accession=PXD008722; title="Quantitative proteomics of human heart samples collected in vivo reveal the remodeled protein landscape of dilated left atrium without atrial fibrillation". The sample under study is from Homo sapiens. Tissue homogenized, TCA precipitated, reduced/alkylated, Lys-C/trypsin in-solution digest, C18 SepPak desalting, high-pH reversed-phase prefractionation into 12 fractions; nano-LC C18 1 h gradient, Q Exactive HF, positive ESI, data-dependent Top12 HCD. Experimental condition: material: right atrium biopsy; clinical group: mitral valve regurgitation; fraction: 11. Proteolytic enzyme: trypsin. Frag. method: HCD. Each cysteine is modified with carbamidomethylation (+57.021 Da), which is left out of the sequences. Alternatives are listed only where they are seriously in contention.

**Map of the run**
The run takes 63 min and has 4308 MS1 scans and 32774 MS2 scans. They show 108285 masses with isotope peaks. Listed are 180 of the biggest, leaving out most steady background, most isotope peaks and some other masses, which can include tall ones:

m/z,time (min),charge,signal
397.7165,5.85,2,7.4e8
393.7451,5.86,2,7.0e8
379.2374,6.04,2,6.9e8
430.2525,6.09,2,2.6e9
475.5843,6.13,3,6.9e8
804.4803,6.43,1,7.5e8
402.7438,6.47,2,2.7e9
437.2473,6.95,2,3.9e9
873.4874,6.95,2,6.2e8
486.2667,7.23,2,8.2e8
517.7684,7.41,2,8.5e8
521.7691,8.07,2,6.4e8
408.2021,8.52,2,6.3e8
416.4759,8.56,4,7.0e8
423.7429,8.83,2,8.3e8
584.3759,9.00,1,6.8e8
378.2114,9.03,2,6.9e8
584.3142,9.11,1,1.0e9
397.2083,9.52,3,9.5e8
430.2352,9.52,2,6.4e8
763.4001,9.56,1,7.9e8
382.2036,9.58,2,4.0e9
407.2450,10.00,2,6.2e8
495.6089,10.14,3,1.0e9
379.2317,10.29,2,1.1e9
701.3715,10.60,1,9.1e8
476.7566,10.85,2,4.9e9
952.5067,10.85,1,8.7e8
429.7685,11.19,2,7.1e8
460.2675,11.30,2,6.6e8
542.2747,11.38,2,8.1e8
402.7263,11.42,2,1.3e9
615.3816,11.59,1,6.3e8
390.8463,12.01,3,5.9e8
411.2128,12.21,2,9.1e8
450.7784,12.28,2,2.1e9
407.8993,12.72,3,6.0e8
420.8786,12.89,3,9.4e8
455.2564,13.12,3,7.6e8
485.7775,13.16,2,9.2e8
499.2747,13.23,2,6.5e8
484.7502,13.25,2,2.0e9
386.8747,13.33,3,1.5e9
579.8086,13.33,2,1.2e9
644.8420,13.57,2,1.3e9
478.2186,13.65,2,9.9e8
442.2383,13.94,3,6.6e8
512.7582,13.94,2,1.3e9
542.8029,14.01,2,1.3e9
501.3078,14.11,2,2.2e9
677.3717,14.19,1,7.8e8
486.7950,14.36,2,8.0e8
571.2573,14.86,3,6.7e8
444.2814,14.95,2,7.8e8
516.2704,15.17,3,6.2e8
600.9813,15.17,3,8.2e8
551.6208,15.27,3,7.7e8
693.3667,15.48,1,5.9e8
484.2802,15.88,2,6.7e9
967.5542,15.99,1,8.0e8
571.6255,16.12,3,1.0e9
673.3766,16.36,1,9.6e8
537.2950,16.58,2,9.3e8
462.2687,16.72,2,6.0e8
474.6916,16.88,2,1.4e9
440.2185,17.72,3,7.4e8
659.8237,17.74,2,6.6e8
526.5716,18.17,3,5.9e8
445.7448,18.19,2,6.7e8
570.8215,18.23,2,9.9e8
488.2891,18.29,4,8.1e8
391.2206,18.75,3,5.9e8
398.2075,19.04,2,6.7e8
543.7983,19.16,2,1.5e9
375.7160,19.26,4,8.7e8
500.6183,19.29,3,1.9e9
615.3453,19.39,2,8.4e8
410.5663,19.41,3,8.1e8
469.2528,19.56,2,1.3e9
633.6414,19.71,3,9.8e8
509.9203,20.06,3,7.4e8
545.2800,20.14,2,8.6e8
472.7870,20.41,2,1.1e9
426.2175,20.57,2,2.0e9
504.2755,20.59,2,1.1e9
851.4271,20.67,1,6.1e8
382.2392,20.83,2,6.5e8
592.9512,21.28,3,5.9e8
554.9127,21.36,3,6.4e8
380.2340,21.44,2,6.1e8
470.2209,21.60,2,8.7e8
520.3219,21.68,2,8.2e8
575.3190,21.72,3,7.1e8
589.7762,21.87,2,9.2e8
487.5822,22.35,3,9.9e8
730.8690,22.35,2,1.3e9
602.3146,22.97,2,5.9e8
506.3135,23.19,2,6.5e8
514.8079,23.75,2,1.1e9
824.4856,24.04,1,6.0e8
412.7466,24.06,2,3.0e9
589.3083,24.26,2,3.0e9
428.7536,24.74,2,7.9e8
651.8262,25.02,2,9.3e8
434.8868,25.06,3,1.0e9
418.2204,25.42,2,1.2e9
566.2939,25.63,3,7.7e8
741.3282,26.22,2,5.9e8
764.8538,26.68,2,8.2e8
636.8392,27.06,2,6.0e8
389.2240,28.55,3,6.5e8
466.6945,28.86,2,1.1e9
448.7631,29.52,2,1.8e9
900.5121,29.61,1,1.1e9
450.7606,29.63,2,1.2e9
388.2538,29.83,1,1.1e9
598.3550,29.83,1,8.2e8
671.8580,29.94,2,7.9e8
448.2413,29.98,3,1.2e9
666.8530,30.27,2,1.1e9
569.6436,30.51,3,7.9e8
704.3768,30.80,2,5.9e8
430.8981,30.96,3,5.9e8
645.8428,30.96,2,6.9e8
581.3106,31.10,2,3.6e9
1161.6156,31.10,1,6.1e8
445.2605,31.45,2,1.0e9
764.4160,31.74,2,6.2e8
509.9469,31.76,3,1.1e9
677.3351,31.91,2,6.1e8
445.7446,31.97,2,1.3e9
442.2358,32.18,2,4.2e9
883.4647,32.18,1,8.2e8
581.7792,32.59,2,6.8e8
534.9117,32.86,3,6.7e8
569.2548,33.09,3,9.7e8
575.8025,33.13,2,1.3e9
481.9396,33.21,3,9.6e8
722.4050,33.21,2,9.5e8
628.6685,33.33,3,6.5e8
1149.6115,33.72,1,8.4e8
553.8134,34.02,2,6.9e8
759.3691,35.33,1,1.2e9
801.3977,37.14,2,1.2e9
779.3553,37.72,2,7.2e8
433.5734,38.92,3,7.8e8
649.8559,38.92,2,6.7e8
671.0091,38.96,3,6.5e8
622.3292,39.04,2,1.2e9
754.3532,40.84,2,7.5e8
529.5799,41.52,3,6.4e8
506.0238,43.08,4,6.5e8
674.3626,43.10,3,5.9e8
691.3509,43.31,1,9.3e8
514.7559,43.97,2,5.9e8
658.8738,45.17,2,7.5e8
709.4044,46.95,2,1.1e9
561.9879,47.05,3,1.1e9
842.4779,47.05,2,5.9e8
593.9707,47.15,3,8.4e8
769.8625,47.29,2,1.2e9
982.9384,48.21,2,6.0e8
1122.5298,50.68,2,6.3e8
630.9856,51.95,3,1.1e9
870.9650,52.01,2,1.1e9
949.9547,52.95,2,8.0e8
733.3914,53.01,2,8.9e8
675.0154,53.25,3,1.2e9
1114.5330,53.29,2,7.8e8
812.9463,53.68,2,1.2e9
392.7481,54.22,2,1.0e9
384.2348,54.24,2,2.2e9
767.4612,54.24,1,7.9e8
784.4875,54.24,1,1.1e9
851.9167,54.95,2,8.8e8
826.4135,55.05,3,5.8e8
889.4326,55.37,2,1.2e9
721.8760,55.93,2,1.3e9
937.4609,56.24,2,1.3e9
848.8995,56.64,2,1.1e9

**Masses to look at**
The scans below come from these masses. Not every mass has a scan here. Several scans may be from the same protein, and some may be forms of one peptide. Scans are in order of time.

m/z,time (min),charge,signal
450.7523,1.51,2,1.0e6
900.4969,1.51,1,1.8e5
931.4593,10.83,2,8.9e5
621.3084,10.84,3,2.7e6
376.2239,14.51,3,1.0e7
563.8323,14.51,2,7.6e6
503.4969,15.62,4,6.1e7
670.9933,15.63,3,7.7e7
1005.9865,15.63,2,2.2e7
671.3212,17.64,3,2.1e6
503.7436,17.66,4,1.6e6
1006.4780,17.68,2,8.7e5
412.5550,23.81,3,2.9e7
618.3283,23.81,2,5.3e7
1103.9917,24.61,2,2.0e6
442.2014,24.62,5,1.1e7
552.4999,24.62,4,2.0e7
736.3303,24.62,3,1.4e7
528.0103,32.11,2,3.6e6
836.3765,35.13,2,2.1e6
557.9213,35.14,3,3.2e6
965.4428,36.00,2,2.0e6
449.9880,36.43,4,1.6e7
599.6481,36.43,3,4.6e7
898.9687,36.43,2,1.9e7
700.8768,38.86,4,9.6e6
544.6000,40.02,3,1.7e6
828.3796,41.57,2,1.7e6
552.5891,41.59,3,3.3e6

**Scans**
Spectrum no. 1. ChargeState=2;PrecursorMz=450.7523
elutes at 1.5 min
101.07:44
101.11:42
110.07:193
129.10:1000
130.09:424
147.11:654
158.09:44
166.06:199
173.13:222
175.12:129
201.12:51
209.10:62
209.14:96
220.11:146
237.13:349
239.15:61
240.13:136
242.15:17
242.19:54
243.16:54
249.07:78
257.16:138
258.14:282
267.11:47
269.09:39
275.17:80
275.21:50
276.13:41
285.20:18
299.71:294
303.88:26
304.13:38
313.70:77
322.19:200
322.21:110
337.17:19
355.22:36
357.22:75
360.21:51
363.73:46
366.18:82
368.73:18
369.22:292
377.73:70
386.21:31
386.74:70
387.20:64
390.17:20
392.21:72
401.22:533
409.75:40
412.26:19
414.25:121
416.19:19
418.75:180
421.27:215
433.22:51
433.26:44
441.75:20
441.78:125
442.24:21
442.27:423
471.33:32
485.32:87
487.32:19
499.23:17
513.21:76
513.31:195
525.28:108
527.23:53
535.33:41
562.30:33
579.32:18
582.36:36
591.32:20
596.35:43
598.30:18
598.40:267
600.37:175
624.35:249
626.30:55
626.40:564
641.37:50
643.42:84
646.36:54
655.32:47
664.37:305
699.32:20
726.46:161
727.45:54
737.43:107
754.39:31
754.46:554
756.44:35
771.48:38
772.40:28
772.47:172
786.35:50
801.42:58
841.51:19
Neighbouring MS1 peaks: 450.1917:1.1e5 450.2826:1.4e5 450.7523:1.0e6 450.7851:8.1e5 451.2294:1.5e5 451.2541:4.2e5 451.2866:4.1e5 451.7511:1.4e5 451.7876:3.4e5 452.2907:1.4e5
Annotated peaks: y1 +K at 147.11, y2 +K at 275.21, y4 +M(ox)L at 535.33, y5 +E at 664.37, y6 +H at 801.42, y6^2 at 401.22, b2 +VH at 237.13, b3 +E at 366.18, b4 +M(ox) at 513.21, b5 +L at 626.30, b6 +K at 754.39, y1-H2O at 129.10, y1-NH3 at 130.09, y4-CH4SO at 471.33, y5-CH4SO at 600.37, y5-H2O at 646.36, y6-CH4SO at 737.43, y6-CH4SO^2 at 369.22, y6-H2O^2 at 392.21, b5-CH4SO at 562.30, a2 at 209.14, a5 at 598.30, precursor-CH4SO^2 at 418.75, precursor-H2O^2 at 441.75, precursor-NH3^2 at 442.24, internal EM(ox)L at 390.17, internal HEM(ox)L at 527.23, K immonium at 101.11, H immonium at 110.07
Hits:
1. VHEM(ox)LKK: 99%
Source protein: NudC domain-containing protein 3 (NUDCD3, Q8IVD9)

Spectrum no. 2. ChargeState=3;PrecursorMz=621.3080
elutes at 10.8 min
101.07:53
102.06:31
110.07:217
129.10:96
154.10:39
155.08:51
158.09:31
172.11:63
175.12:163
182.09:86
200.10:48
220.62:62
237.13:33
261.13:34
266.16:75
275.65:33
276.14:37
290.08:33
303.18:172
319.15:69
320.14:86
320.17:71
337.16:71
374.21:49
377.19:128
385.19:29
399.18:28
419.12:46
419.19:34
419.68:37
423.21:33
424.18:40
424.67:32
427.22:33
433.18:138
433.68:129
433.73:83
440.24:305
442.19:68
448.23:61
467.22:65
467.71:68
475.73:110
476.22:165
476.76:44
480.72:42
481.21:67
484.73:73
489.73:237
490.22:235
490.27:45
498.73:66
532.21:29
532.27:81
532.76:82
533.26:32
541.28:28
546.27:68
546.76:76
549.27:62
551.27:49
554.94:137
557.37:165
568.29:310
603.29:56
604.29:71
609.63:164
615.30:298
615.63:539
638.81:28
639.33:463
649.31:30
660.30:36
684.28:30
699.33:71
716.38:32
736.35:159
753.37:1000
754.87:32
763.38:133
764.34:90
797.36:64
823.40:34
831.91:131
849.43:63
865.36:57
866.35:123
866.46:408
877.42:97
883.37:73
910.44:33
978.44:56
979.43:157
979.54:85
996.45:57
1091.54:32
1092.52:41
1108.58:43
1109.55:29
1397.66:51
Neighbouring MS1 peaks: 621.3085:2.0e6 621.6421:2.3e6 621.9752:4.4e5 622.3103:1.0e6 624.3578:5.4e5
Annotated peaks: y1 +R at 175.12, y2 +Q at 303.18, y3 +H at 440.24, y3^2 at 220.62, y4 +Q at 568.29, y5 +A at 639.33, y5^2 at 320.17, y6 +N at 753.37, y6^2 at 377.19, y7 +L at 866.46, y7^2 at 433.73, y8 +L at 979.54, y8^2 at 490.27, y9 +E at 1108.58, y11 +CE at 1397.66, y11^2 at 699.33, y12^2 +K at 763.38, y13^2 +H at 831.91, y13^3 at 554.94, b2 +QA at 200.10, b3 +H at 337.16, b7 at 883.37, b7^2 at 442.19, b8 +L at 996.45, b8^2 at 498.73, y1-NH3 at 158.09, y3-NH3 at 423.21, y4-NH3 at 551.27, y4-NH3^2 at 276.14, y6-NH3 at 736.35, y7-NH3 at 849.43, y12-NH3^2 at 754.87, y13-NH3^2 at 823.40, b2-H2O at 182.09, b3-H2O at 319.15, b3-NH3 at 320.14, b4-NH3 at 448.23, b7-H2O at 865.36, b7-NH3 at 866.35, b7-H2O^2 at 433.18, b7-NH3^2 at 433.68, b8-H2O at 978.44, b8-NH3 at 979.43, b8-H2O^2 at 489.73, b8-NH3^2 at 490.22, b9-H2O at 1091.54, b9-NH3 at 1092.52, b9-H2O^2 at 546.27, b9-NH3^2 at 546.76, b10-H2O^2 at 603.29, b11-H2O^2 at 638.81, a1 at 101.07, a2 at 172.11, precursor-H2O^3 at 615.30, precursor-NH3^3 at 615.63, internal HK at 266.16, internal CE at 290.08, internal CEE at 419.12, internal CEEL at 532.21, E immonium at 102.06, H immonium at 110.07
Hits:
1. QAHKCEELLNAQHQR: 99%
Source protein: Coiled-coil domain-containing protein 91 (CCDC91, Q7Z6B0)

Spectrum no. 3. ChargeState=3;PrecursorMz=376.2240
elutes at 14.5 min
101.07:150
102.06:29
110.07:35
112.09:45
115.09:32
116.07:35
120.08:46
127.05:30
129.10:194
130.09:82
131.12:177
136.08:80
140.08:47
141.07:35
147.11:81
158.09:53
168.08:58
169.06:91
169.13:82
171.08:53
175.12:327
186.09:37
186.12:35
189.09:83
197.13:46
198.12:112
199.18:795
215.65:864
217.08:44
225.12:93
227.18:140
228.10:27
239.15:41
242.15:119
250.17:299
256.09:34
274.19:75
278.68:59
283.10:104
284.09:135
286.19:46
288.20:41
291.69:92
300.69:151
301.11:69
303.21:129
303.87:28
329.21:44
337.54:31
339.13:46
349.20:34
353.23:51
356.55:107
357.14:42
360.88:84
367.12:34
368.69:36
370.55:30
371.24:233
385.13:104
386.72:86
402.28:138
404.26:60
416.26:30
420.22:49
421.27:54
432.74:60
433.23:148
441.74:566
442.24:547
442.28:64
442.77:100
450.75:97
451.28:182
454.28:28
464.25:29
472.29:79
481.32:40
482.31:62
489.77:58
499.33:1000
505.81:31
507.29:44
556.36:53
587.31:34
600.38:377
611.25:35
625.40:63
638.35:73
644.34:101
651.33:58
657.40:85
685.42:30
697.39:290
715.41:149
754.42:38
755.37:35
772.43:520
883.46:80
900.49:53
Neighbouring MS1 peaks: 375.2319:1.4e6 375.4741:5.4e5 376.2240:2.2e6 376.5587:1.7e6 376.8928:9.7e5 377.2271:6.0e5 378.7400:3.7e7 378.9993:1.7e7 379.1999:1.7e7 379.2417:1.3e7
Annotated peaks: y1 +K at 147.11, y2 +R at 303.21, y3 +V at 402.28, y4 +P at 499.33, y4^2 at 250.17, y5 +T at 600.38, y5^2 at 300.69, y6 +D at 715.41, y7 +G at 772.43, y7^2 at 386.72, y8 +Q at 900.49, y8^2 at 450.75, y9^2 +L at 507.29, b2 +LL at 227.18, y1-H2O at 129.10, y1-NH3 at 130.09, y2-NH3 at 286.19, y4-H2O at 481.32, y4-NH3 at 482.31, y5-H2O^2 at 291.69, y6-H2O^2 at 349.20, y7-H2O at 754.42, y8-NH3 at 883.46, y8-H2O^2 at 441.74, y8-NH3^2 at 442.24, a2 at 199.18, precursor-NH3^3 at 370.55, internal QG-CO at 158.09, internal PV-CO at 169.13, internal QG at 186.09, internal DT-CO at 189.09, internal PV at 197.13, internal DT at 217.08, internal LQ at 242.15, internal QGD at 301.11, internal PVR at 353.23, internal TPVR at 454.28, Q immonium at 101.07, R-NH3 immonium at 112.09
Hits:
1. LLQGDTPVRK: 99%
Source protein: Periostin (POSTN, Q15063)

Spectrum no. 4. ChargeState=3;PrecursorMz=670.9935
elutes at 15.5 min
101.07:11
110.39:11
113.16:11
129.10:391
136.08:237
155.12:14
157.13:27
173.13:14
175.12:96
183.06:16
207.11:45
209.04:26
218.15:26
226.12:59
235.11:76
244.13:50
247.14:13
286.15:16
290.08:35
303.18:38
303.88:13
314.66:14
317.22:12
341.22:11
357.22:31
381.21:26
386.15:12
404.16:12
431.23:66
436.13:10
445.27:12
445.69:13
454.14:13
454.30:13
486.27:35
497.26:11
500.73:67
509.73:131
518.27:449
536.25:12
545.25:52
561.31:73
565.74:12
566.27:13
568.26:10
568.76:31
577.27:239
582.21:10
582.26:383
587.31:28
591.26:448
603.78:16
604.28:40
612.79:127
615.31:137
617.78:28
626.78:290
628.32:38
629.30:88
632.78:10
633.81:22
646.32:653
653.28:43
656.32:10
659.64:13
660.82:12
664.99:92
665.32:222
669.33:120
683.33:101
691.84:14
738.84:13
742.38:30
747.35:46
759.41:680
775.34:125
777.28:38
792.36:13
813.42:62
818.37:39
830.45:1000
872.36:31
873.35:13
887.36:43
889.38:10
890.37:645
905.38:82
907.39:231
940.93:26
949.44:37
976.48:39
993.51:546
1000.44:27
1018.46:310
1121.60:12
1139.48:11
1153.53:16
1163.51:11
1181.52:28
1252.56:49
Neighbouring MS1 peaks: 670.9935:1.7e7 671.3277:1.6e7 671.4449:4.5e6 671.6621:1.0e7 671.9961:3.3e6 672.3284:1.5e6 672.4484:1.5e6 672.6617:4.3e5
Annotated peaks: y1 +R at 175.12, y2 +Q at 303.18, y3 +Q at 431.23, y4 +S at 518.27, y5 +Q at 646.32, y6 +L at 759.41, y7 +A at 830.45, y8 +Y at 993.51, y8^2 at 497.26, y9 +K at 1121.60, y9^2 at 561.31, y15^2 at 949.44, b3 +ISR at 357.22, b4 +E at 486.27, b5 +E at 615.31, b6 +C at 775.34, b7 +D at 890.37, b7^2 at 445.69, b8 +K at 1018.46, b8^2 at 509.73, b9 +Y at 1181.52, b9^2 at 591.26, b10 +A at 1252.56, b10^2 at 626.78, b11^2 +L at 683.33, b12^2 +Q at 747.35, y2-NH3 at 286.15, y5-H2O at 628.32, y5-NH3 at 629.30, y5-H2O^2 at 314.66, y6-NH3 at 742.38, y7-NH3 at 813.42, y8-NH3 at 976.48, y15-NH3^2 at 940.93, b7-H2O at 872.36, b8-H2O at 1000.44, b8-H2O^2 at 500.73, b9-H2O at 1163.51, b9-H2O^2 at 582.26, b10-H2O^2 at 617.78, b12-NH3^2 at 738.84, a2 at 173.13, a5 at 587.31, a9 at 1153.53, precursor-H2O^3 at 664.99, precursor-NH3^3 at 665.32, internal YA-CO at 207.11, internal YA at 235.11, internal DK at 244.13, internal EC at 290.08, internal CDK at 404.16, Q immonium at 101.07, Y immonium at 136.08
Hits:
1. ISREECDKYALQSQQR: 99%
Source protein: 3-ketoacyl-CoA thiolase, mitochondrial (ACAA2, P42765)

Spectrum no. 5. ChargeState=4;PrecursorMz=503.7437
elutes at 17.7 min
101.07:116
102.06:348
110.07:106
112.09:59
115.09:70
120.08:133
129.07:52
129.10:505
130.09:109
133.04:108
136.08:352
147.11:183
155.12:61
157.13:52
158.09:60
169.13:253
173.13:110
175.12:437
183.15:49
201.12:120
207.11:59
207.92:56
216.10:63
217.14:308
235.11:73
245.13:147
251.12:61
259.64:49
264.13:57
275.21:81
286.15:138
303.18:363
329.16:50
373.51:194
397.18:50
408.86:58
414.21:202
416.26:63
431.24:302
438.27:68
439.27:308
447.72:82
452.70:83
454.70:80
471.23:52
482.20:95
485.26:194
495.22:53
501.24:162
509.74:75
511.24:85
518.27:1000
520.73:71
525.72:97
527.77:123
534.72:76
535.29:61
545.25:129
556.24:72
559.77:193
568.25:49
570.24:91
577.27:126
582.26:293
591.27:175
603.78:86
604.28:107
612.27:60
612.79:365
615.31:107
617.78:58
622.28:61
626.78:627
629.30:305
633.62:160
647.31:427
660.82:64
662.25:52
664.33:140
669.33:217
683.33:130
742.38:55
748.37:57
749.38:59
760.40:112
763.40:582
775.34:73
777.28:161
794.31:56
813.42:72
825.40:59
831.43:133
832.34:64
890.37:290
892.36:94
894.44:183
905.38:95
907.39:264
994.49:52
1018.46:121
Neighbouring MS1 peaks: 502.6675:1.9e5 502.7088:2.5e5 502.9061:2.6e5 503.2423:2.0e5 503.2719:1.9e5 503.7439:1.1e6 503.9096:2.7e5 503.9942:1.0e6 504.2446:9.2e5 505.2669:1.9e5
Relative to scan 4, the neutral mass is about 0.99 Da heavier. Recurring here: that scan's b8^2, b9^2, b10^2, b11^2, y1, y2, y3 and y4. Moved by the same mass: that scan's y5 to 647.31, y6 to 760.40, y7 to 831.43, y8 to 994.49.
Annotated peaks: y1 +R at 175.12, y2 +Q at 303.18, y3 +Q at 431.24, y4 +S at 518.27, y4^2 at 259.64, y5 +Q(deam) at 647.31, y6 +L at 760.40, y7 +A at 831.43, y8 +Y at 994.49, y15^3 at 633.62, b2 +IS at 201.12, b5 +REE at 615.31, b6 +C at 775.34, b7 +D at 890.37, b8 +K at 1018.46, b8^2 at 509.74, b9^2 +Y at 591.27, b10^2 +A at 626.78, b11^2 +L at 683.33, y1-NH3 at 158.09, y2-NH3 at 286.15, y3-NH3 at 414.21, y4-NH3 at 501.24, y4-NH3^2 at 251.12, y5-H2O at 629.30, y6-H2O at 742.38, y7-H2O at 813.42, b9-H2O^2 at 582.26, b10-H2O^2 at 617.78, a2 at 173.13, internal YA-CO at 207.11, internal SQ at 216.10, internal YA at 235.11, Q immonium at 101.07, E immonium at 102.06, R-NH3 immonium at 112.09, C(cam) immonium at 133.04, Y immonium at 136.08
Hits:
1. ISREECDKYALQ(deam)SQQR: 99%
Source protein: 3-ketoacyl-CoA thiolase, mitochondrial (ACAA2, P42765)

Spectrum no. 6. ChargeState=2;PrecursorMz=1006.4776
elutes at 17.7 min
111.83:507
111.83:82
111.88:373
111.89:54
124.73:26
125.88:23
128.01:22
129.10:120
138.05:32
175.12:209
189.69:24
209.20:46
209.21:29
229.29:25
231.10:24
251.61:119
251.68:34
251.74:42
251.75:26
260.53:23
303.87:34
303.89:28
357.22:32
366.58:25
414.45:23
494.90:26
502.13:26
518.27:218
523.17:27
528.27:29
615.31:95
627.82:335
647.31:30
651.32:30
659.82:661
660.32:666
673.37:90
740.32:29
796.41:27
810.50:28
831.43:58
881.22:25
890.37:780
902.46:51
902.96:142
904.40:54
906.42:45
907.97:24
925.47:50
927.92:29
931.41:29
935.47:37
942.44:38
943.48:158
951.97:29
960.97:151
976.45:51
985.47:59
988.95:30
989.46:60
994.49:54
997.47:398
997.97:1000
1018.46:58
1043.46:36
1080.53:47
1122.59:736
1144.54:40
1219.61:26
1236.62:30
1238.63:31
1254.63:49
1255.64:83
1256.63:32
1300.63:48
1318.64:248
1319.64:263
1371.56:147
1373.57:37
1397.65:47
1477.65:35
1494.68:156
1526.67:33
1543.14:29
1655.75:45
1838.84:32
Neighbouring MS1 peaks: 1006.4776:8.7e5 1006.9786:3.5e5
Same neutral mass as scan 5, in a different charge state and at about the same time. Recurring here: scan 5's b5, b7, b8, y1, y4, y5, y7 and y8.
Annotated peaks: y1 +R at 175.12, y4 +SQQ at 518.27, y5 +Q(deam) at 647.31, y7 +AL at 831.43, y8 +Y at 994.49, y9 +K at 1122.59, y11 +CD at 1397.65, y12 +E at 1526.67, y13 +E at 1655.75, y14^2 +R at 906.42, b3 +ISR at 357.22, b5 +EE at 615.31, b7 +CD at 890.37, b8 +K at 1018.46, b12 at 1494.68, y10-H2O at 1219.61, b12-NH3 at 1477.65, precursor-H2O^2 at 997.47, precursor-NH3^2 at 997.97
Hits:
1. ISREECDKYALQ(deam)SQQR: 99%
Source protein: 3-ketoacyl-CoA thiolase, mitochondrial (ACAA2, P42765)

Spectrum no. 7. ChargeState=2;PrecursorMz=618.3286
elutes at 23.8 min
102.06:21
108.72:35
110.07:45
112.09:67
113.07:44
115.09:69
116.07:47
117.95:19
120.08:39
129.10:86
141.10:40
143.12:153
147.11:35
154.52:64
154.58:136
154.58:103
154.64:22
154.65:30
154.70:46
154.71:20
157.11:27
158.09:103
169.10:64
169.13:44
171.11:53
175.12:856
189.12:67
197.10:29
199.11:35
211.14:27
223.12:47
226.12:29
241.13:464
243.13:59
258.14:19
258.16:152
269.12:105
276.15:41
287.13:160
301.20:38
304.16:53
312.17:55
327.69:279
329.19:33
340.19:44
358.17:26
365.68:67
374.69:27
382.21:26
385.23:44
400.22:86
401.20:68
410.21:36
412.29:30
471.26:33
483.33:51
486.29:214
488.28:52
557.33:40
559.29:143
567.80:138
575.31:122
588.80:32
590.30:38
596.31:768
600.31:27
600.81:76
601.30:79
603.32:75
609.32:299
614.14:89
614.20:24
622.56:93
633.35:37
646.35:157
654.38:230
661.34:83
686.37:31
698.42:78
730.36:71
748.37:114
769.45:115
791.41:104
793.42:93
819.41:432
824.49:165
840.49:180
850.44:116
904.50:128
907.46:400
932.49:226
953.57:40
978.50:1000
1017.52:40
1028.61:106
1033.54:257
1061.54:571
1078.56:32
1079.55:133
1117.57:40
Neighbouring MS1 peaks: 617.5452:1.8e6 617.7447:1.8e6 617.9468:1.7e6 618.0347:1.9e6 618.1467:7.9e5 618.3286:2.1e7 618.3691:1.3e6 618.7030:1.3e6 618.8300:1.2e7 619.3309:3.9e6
Annotated peaks: y1 +R at 175.12, y2 +E at 304.16, y4 +AL at 488.28, y5 +S at 575.31, y6 +A at 646.35, y7 +F at 793.42, y8 +G at 850.44, y9 +G at 907.46, y10 +A at 978.50, y11^2 +R at 567.80, b2 +TR at 258.16, b3 +A at 329.19, b6 +GGF at 590.30, b7 +A at 661.34, b8 +S at 748.37, b8^2 at 374.69, b9 +A at 819.41, b9^2 at 410.21, b10 +L at 932.49, b11 +E at 1061.54, y1-H2O at 157.11, y1-NH3 at 158.09, y2-NH3 at 287.13, y3-NH3 at 400.22, y4-NH3 at 471.26, y11-NH3 at 1117.57, y11-NH3^2 at 559.29, b2-NH3 at 241.13, b3-NH3 at 312.17, b8-H2O at 730.36, b8-H2O^2 at 365.68, b9-H2O^2 at 401.20, a3 at 301.20, a7 at 633.35, a9 at 791.41, a10 at 904.50, a11 at 1033.54, precursor-H2O^2 at 609.32, internal LE at 243.13, E immonium at 102.06, R-NH3 immonium at 112.09, F immonium at 120.08
Hits:
1. TRAGGFASALER: 99%
Source protein: Small ribosomal subunit protein bS1m (MRPS28, Q9Y2Q9)

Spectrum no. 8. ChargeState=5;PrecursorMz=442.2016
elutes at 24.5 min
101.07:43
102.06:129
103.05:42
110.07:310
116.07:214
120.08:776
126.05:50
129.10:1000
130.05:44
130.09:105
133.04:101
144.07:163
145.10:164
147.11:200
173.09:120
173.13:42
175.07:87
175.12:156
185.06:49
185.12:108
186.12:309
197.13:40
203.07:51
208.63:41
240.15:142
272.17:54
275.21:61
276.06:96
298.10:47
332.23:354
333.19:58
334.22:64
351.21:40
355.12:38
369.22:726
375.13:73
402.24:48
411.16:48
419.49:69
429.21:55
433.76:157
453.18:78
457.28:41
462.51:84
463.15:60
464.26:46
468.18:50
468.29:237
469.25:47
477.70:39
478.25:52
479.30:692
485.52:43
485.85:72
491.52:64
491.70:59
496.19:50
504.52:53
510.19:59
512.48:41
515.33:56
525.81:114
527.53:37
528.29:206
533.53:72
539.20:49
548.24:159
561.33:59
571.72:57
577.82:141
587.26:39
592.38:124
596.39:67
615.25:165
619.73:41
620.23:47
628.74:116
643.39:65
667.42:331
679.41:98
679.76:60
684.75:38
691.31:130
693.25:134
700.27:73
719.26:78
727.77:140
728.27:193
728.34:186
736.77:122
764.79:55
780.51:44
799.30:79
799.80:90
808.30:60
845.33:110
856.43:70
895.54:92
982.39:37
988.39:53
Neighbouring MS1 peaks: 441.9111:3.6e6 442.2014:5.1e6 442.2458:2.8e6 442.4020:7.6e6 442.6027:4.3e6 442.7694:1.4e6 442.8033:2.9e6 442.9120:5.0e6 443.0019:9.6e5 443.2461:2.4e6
Annotated peaks: y1 +K at 147.11, y2 +K at 275.21, y3 +G at 332.23, y4 +F at 479.30, y4^2 at 240.15, y5 +L at 592.38, y6 +S at 679.41, b1 +(ac)-T at 144.07, b3 +ER at 429.21, b5 +FD at 691.31, b7 +CH at 988.39, b10^2 +HCN at 700.27, b11^2 +E at 764.79, b11^3 at 510.19, b12^2 +S at 808.30, b12^3 at 539.20, y1-H2O at 129.10, y1-NH3 at 130.09, b12-H2O^2 at 799.30, a1 at 116.07, internal FGK at 333.19, internal ERFD at 548.24, E immonium at 102.06, H immonium at 110.07, F immonium at 120.08, C(cam) immonium at 133.04, b12-H2O^2+i at 799.80
Hits:
1. (ac)-TERFDCHHCNESLFGKK: 99%
Source protein: Four and a half LIM domains protein 2 (FHL2, Q14192)
Likely interfering peptide: DSAHGFLKVPPR/3 at m/z 441.91, with y1 at 175.12, b2 at 203.07, y2 at 272.17, y3 at 369.22, b4 at 411.16, b5 at 468.18, y4 at 468.29, y5 at 596.39, b6 at 615.25, b7 at 728.34, b8 at 856.43

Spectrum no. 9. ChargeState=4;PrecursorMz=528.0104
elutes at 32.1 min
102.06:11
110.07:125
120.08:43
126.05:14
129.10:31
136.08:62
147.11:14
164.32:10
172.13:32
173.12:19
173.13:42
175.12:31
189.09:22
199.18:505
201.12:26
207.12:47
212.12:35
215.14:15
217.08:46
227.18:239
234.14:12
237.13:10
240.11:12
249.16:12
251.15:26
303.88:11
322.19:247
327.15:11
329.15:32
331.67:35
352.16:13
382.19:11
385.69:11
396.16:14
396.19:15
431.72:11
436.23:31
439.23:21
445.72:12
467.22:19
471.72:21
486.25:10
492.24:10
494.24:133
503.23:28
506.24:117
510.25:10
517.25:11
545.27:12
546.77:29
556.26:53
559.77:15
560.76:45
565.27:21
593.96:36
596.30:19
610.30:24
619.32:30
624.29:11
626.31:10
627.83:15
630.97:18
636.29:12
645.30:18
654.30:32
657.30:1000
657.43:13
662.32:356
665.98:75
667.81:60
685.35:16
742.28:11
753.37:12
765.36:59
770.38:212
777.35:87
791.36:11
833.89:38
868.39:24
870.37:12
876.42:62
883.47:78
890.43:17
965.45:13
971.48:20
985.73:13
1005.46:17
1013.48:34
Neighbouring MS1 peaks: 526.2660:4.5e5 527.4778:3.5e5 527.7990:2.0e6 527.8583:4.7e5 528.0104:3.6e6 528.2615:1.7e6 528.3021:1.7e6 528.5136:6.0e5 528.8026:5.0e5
Annotated peaks: none
Hits: not identified

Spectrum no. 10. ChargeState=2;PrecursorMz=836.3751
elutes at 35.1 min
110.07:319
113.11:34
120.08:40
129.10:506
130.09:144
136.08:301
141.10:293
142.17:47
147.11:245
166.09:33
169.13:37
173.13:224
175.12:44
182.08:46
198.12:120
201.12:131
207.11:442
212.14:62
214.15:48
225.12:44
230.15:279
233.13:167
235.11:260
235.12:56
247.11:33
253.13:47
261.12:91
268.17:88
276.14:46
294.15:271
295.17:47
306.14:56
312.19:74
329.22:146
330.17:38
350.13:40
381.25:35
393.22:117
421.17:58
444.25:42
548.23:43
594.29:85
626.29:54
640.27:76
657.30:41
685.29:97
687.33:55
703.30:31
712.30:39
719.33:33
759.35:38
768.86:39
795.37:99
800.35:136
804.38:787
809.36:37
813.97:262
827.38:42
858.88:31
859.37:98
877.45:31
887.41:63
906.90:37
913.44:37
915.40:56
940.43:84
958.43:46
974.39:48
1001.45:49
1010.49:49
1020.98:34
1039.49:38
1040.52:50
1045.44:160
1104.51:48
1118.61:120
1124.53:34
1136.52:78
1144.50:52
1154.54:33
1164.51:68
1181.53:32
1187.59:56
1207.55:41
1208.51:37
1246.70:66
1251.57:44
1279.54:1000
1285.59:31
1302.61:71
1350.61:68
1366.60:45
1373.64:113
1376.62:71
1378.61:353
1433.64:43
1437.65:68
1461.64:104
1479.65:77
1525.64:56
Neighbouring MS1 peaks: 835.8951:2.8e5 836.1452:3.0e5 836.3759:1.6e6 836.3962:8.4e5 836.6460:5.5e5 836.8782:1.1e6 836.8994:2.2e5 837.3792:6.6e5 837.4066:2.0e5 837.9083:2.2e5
Annotated peaks: y1 +K at 147.11, y2 +M(ox) at 294.15, y3 +V at 393.22, y8 at 1104.51, y9 +F at 1251.57, y9^2 at 626.29, y10 +D at 1366.60, y11 +A at 1437.65, y11^2 at 719.33, b2 +AY at 235.11, b3 +A at 306.14, b4 +D at 421.17, b7 +FYR at 887.41, b8 +N at 1001.45, b9 +Y at 1164.51, b10 +D at 1279.54, b10^2 at 640.27, b11 +V at 1378.61, b12 +M(ox) at 1525.64, y1-H2O at 129.10, y1-NH3 at 130.09, y2-CH4SO at 230.15, y2-H2O at 276.14, y3-CH4SO at 329.22, y4-CH4SO at 444.25, y7-CH4SO at 877.45, y8-CH4SO at 1040.52, y9-CH4SO at 1187.59, y9-CH4SO^2 at 594.29, y10-CH4SO at 1302.61, y11-CH4SO at 1373.64, y11-CH4SO^2 at 687.33, b12-CH4SO at 1461.64, a2 at 207.11, a9 at 1136.52, a11 at 1350.61, precursor-CH4SO^2 at 804.38, precursor-H2O^2 at 827.38, internal YAD at 350.13, F immonium at 120.08, Y immonium at 136.08
Hits:
1. AYADFYRNYDVM(ox)K: 99%
Source protein: Cytochrome c oxidase subunit 6C (COX6C, P09669)

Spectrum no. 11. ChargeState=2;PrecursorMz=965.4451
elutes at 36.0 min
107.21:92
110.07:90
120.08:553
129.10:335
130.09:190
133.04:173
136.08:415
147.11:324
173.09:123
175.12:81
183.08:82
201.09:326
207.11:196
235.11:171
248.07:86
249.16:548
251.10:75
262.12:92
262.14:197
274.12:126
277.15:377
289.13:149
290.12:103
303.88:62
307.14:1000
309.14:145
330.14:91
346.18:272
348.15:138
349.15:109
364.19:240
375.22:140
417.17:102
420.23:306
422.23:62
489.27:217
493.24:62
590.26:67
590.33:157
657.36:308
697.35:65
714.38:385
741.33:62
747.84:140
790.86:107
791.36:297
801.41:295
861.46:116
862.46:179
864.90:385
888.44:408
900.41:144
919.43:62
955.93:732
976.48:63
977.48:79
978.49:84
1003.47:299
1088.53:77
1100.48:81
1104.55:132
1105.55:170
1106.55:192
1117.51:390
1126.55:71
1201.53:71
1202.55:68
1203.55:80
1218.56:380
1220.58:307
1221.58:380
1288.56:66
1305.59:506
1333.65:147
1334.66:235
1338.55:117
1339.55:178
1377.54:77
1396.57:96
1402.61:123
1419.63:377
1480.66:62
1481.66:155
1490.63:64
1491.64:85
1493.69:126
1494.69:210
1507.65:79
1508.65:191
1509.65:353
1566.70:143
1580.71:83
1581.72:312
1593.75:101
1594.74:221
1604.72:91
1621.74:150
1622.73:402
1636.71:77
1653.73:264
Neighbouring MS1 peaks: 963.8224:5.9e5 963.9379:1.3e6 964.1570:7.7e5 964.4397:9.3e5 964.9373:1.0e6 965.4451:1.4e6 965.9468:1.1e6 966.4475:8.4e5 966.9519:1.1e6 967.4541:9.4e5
Annotated peaks: y1 +K at 147.11, y2 +D at 262.14, y3 +L at 375.22, y4 +N at 489.27, y6 +PA at 657.36, y7 +G at 714.38, y8 +S at 801.41, y9 +S at 888.44, y10 +D at 1003.47, y11 +N at 1117.51, y12 +T at 1218.56, y13 +S at 1305.59, y14 +N at 1419.63, y15 +F at 1566.70, y16 +S at 1653.73, b2 +IY at 277.15, b3 +S at 364.19, y1-H2O at 129.10, y1-NH3 at 130.09, y7-NH3 at 697.35, y11-NH3 at 1100.48, y12-NH3 at 1201.53, y13-NH3 at 1288.56, y14-NH3 at 1402.61, y16-NH3 at 1636.71, b3-H2O at 346.18, b4-H2O at 493.24, a2 at 249.16, internal SFN at 349.15, internal NSTN at 417.17, F immonium at 120.08, Y immonium at 136.08
Hits:
1. IYSFNSTNDSSGPANLDK: 99%
Source protein: ATP-dependent RNA helicase DHX29 (DHX29, Q7Z478)

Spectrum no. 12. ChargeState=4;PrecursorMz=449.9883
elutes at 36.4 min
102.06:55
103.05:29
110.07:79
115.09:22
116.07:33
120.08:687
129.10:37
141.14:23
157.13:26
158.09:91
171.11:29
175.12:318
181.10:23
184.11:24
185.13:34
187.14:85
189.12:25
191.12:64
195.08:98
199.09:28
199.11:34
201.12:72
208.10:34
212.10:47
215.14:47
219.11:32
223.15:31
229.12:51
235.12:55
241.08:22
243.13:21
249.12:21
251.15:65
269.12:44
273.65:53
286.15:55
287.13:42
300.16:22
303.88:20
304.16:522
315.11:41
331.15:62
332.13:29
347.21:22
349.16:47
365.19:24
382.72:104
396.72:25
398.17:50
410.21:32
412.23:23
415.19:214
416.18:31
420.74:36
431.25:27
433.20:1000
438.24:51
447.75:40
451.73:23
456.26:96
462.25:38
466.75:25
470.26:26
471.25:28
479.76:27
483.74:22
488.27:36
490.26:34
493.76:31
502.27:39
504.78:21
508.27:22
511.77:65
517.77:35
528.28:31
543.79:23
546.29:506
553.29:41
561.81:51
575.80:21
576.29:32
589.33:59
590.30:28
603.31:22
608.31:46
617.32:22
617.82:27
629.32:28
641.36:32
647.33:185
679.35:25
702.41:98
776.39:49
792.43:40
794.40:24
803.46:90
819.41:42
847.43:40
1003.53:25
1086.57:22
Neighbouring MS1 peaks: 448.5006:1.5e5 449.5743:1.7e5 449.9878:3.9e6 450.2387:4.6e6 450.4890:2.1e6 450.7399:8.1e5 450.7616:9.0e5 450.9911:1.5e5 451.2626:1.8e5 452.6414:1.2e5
Annotated peaks: y1 +R at 175.12, y2 +E at 304.16, y3 +E at 433.20, y4 +L at 546.29, y4^2 at 273.65, y5 +T at 647.33, b2 +NP at 212.10, b3 +H at 349.16, b4 +L at 462.25, b5 +N at 576.29, b7 +KD at 819.41, b7^2 at 410.21, b8^2 +L at 466.75, b9 +A at 1003.53, b9^2 at 502.27, b10^2 +F at 575.80, y1-NH3 at 158.09, y2-H2O at 286.15, y2-NH3 at 287.13, y3-H2O at 415.19, y3-NH3 at 416.18, y3-H2O^2 at 208.10, y4-H2O at 528.28, y5-H2O at 629.32, y6-H2O at 776.39, y7-H2O at 847.43, b2-NH3 at 195.08, b3-H2O at 331.15, b3-NH3 at 332.13, b9-NH3^2 at 493.76, b11-H2O^2 at 617.32, a2 at 184.11, internal LA-CO at 157.13, internal LA at 185.13, internal TL-CO at 187.14, internal AF-CO at 191.12, internal DL-CO at 201.12, internal TL at 215.14, internal AF at 219.11, internal HL-CO at 223.15, internal DL at 229.12, internal PH at 235.12, internal LE at 243.13, internal FT at 249.12, internal HL at 251.15, internal DLA at 300.16, internal HLN at 365.19, internal LNKD at 471.25, E immonium at 102.06, H immonium at 110.07, F immonium at 120.08, b11-H2O^2+i at 617.82
Hits:
1. NPHLNKDLAFTLEER: 99%
Source protein: NADP-dependent malic enzyme (ME1, P48163)

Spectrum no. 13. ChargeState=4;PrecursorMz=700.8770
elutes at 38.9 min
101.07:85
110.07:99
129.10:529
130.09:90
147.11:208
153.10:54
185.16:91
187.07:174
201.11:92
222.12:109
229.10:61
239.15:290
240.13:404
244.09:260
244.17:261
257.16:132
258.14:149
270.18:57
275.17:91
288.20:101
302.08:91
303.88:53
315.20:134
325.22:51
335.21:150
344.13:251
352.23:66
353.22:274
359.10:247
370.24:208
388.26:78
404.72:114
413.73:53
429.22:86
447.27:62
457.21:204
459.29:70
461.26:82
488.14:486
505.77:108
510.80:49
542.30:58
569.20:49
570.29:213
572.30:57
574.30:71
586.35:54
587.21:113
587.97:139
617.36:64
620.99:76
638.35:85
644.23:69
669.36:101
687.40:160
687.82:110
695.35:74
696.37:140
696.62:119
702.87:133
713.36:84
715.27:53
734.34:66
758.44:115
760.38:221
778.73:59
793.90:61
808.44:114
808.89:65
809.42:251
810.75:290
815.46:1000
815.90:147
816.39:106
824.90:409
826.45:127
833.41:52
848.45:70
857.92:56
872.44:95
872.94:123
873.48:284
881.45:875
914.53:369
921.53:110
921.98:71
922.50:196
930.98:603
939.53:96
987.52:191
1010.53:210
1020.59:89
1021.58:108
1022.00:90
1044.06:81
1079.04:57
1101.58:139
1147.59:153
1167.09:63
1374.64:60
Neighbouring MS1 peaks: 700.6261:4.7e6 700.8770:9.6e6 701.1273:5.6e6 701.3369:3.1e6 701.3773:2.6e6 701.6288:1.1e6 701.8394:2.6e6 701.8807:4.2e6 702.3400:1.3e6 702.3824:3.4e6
Annotated peaks: none
Hits: none found

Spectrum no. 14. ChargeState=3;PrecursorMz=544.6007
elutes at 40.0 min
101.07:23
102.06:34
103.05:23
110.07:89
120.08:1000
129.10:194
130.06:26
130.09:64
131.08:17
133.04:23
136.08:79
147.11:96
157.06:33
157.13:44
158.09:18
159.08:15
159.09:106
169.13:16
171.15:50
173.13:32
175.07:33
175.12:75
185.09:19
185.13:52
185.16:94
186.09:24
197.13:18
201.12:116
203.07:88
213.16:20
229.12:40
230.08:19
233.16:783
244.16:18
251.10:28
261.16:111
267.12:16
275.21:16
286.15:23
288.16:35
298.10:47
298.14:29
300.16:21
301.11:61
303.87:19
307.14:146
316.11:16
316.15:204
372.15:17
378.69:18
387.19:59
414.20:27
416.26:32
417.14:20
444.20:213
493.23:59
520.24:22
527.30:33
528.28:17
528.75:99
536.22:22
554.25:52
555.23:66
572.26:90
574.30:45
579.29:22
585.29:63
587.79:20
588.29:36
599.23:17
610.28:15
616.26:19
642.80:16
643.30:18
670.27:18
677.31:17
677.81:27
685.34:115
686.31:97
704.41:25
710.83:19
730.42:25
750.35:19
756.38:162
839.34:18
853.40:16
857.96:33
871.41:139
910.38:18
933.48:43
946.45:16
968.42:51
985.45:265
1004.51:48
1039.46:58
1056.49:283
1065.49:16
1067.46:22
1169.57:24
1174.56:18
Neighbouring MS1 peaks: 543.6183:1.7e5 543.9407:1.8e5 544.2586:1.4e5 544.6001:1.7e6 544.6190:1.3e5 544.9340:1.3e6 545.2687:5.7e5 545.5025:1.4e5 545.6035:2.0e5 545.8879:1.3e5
Annotated peaks: y1 +K at 147.11, y2 +C at 307.14, y3 +H at 444.20, y4 +Q at 572.26, y5 +L at 685.34, y6 +A at 756.38, y6^2 at 378.69, y7 +D at 871.41, y8 +N at 985.45, y8^2 at 493.23, y9 +A at 1056.49, y9^2 at 528.75, y10 +I at 1169.57, y10^2 at 585.29, y11^2 +D at 642.80, y12^2 +S at 686.31, b2 +FI at 261.16, y1-H2O at 129.10, y1-NH3 at 130.09, y4-H2O at 554.25, y4-NH3 at 555.23, y7-H2O at 853.40, y8-NH3 at 968.42, y9-NH3 at 1039.46, y9-NH3^2 at 520.24, y12-H2O^2 at 677.31, y12-NH3^2 at 677.81, a2 at 233.16, internal IA-CO at 157.13, internal AN-CO at 158.09, internal IS-CO at 173.13, internal SD-CO at 175.07, internal IA at 185.13, internal AN at 186.09, internal IS at 201.12, internal SD at 203.07, internal DI at 229.12, internal ND at 230.08, internal HC at 298.10, internal ISD-H2O at 298.14, internal DIA at 300.16, internal AND at 301.11, internal ISD at 316.15, internal ANDA at 372.15, internal SDIA at 387.19, internal DIAN at 414.20, Q immonium at 101.07, H immonium at 110.07, F immonium at 120.08, C(cam) immonium at 133.04, y11^2+i at 643.30
Hits:
1. FISDIANDALQHCK: 99%
Source protein: Transcription initiation factor TFIID subunit 10 (TAF10, Q12962)

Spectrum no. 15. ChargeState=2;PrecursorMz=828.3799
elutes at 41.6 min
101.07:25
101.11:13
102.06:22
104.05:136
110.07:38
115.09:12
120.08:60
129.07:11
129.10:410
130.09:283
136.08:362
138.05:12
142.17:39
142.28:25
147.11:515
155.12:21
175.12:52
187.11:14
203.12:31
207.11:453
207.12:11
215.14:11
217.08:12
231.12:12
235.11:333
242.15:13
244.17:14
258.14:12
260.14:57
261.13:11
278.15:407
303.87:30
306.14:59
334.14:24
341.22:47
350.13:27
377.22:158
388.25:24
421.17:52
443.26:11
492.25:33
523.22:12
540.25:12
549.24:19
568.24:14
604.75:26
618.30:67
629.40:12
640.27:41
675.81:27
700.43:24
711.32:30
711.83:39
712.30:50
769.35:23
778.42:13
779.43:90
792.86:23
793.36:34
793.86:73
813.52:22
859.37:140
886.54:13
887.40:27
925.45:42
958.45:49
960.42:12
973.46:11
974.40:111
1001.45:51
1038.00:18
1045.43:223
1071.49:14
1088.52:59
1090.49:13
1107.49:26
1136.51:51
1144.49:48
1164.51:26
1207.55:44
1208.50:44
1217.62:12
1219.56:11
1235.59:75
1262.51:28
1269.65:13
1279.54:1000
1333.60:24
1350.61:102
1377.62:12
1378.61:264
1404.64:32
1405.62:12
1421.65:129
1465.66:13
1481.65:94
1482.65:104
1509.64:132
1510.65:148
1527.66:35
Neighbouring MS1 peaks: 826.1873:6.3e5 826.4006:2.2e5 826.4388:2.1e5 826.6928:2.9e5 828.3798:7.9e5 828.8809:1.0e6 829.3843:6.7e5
Compared with scan 10, this peptide measures about 15.99 Da lighter. Recurring here: scan 10's b4, b7, b8, b9, b10, b10^2, b11 and y1. Shifted by that mass: that scan's b12 to 1509.64, y2 to 278.15, y3 to 377.22, y8 to 1088.52, y9 to 1235.59.
Annotated peaks: y1 +K at 147.11, y2 +M at 278.15, y3 +V at 377.22, y4 +D at 492.25, y6 +NY at 769.35, y7 +R at 925.45, y8 +Y at 1088.52, y9 +F at 1235.59, y9^2 at 618.30, y10 +D at 1350.61, y10^2 at 675.81, y11 +A at 1421.65, y11^2 at 711.32, y12^2 +Y at 792.86, b2 +AY at 235.11, b3 +A at 306.14, b4 +D at 421.17, b5 +F at 568.24, b7 +YR at 887.40, b8 +N at 1001.45, b9 +Y at 1164.51, b10 +D at 1279.54, b10^2 at 640.27, b11 +V at 1378.61, b12 +M at 1509.64, y1-H2O at 129.10, y1-NH3 at 130.09, y2-H2O at 260.14, y2-NH3 at 261.13, y8-NH3 at 1071.49, b10-NH3 at 1262.51, a2 at 207.11, a5 at 540.25, a8 at 973.46, a9 at 1136.51, a12 at 1481.65, internal VM-CO at 203.12, internal VM at 231.12, internal ADF at 334.14, internal YAD at 350.13, internal RNYD at 549.24, K immonium at 101.11, M immonium at 104.05, F immonium at 120.08, Y immonium at 136.08, y11^2+i at 711.83, y12^2+i at 793.36, a12+i at 1482.65, b12+i at 1510.65
Hits:
1. AYADFYRNYDVMK: 99%
Source protein: Cytochrome c oxidase subunit 6C (COX6C, P09669)

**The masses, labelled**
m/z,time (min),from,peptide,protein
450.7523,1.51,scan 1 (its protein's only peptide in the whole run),VHEM(ox)LKK,NUDCD3 (rests on one peptide)
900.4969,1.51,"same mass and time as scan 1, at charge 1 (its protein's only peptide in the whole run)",VHEM(ox)LKK,NUDCD3 (rests on one peptide)
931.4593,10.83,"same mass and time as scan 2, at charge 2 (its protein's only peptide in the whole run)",QAHKCEELLNAQHQR,CCDC91 (rests on one peptide)
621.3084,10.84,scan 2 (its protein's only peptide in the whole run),QAHKCEELLNAQHQR,CCDC91 (rests on one peptide)
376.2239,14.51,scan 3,LLQGDTPVRK,POSTN
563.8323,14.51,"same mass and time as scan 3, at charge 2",LLQGDTPVRK,POSTN
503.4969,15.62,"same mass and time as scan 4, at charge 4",ISREECDKYALQSQQR,ACAA2
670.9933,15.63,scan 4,ISREECDKYALQSQQR,ACAA2
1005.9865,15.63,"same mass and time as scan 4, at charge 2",ISREECDKYALQSQQR,ACAA2
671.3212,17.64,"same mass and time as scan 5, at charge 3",ISREECDKYALQ(deam)SQQR,ACAA2
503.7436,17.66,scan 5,ISREECDKYALQ(deam)SQQR,ACAA2
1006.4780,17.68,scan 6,ISREECDKYALQ(deam)SQQR,ACAA2
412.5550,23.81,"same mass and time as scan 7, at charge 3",TRAGGFASALER,MRPS28
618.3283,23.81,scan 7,TRAGGFASALER,MRPS28
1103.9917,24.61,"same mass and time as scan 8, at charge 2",(ac)-TERFDCHHCNESLFGKK,FHL2
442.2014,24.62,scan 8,(ac)-TERFDCHHCNESLFGKK,FHL2
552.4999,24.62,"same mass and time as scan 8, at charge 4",(ac)-TERFDCHHCNESLFGKK,FHL2
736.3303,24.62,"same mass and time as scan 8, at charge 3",(ac)-TERFDCHHCNESLFGKK,FHL2
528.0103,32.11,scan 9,not assigned,-
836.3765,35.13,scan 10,AYADFYRNYDVM(ox)K,COX6C
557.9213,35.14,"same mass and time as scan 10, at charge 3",AYADFYRNYDVM(ox)K,COX6C
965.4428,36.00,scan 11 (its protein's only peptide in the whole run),IYSFNSTNDSSGPANLDK,DHX29 (rests on one peptide)
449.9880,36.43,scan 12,NPHLNKDLAFTLEER,ME1
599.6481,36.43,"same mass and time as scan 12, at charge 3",NPHLNKDLAFTLEER,ME1
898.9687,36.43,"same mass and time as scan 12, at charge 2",NPHLNKDLAFTLEER,ME1
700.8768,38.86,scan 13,not assigned,-
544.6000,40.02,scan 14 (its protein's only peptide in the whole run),FISDIANDALQHCK,TAF10 (rests on one peptide)
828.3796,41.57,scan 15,AYADFYRNYDVMK,COX6C
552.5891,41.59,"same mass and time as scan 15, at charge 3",AYADFYRNYDVMK,COX6C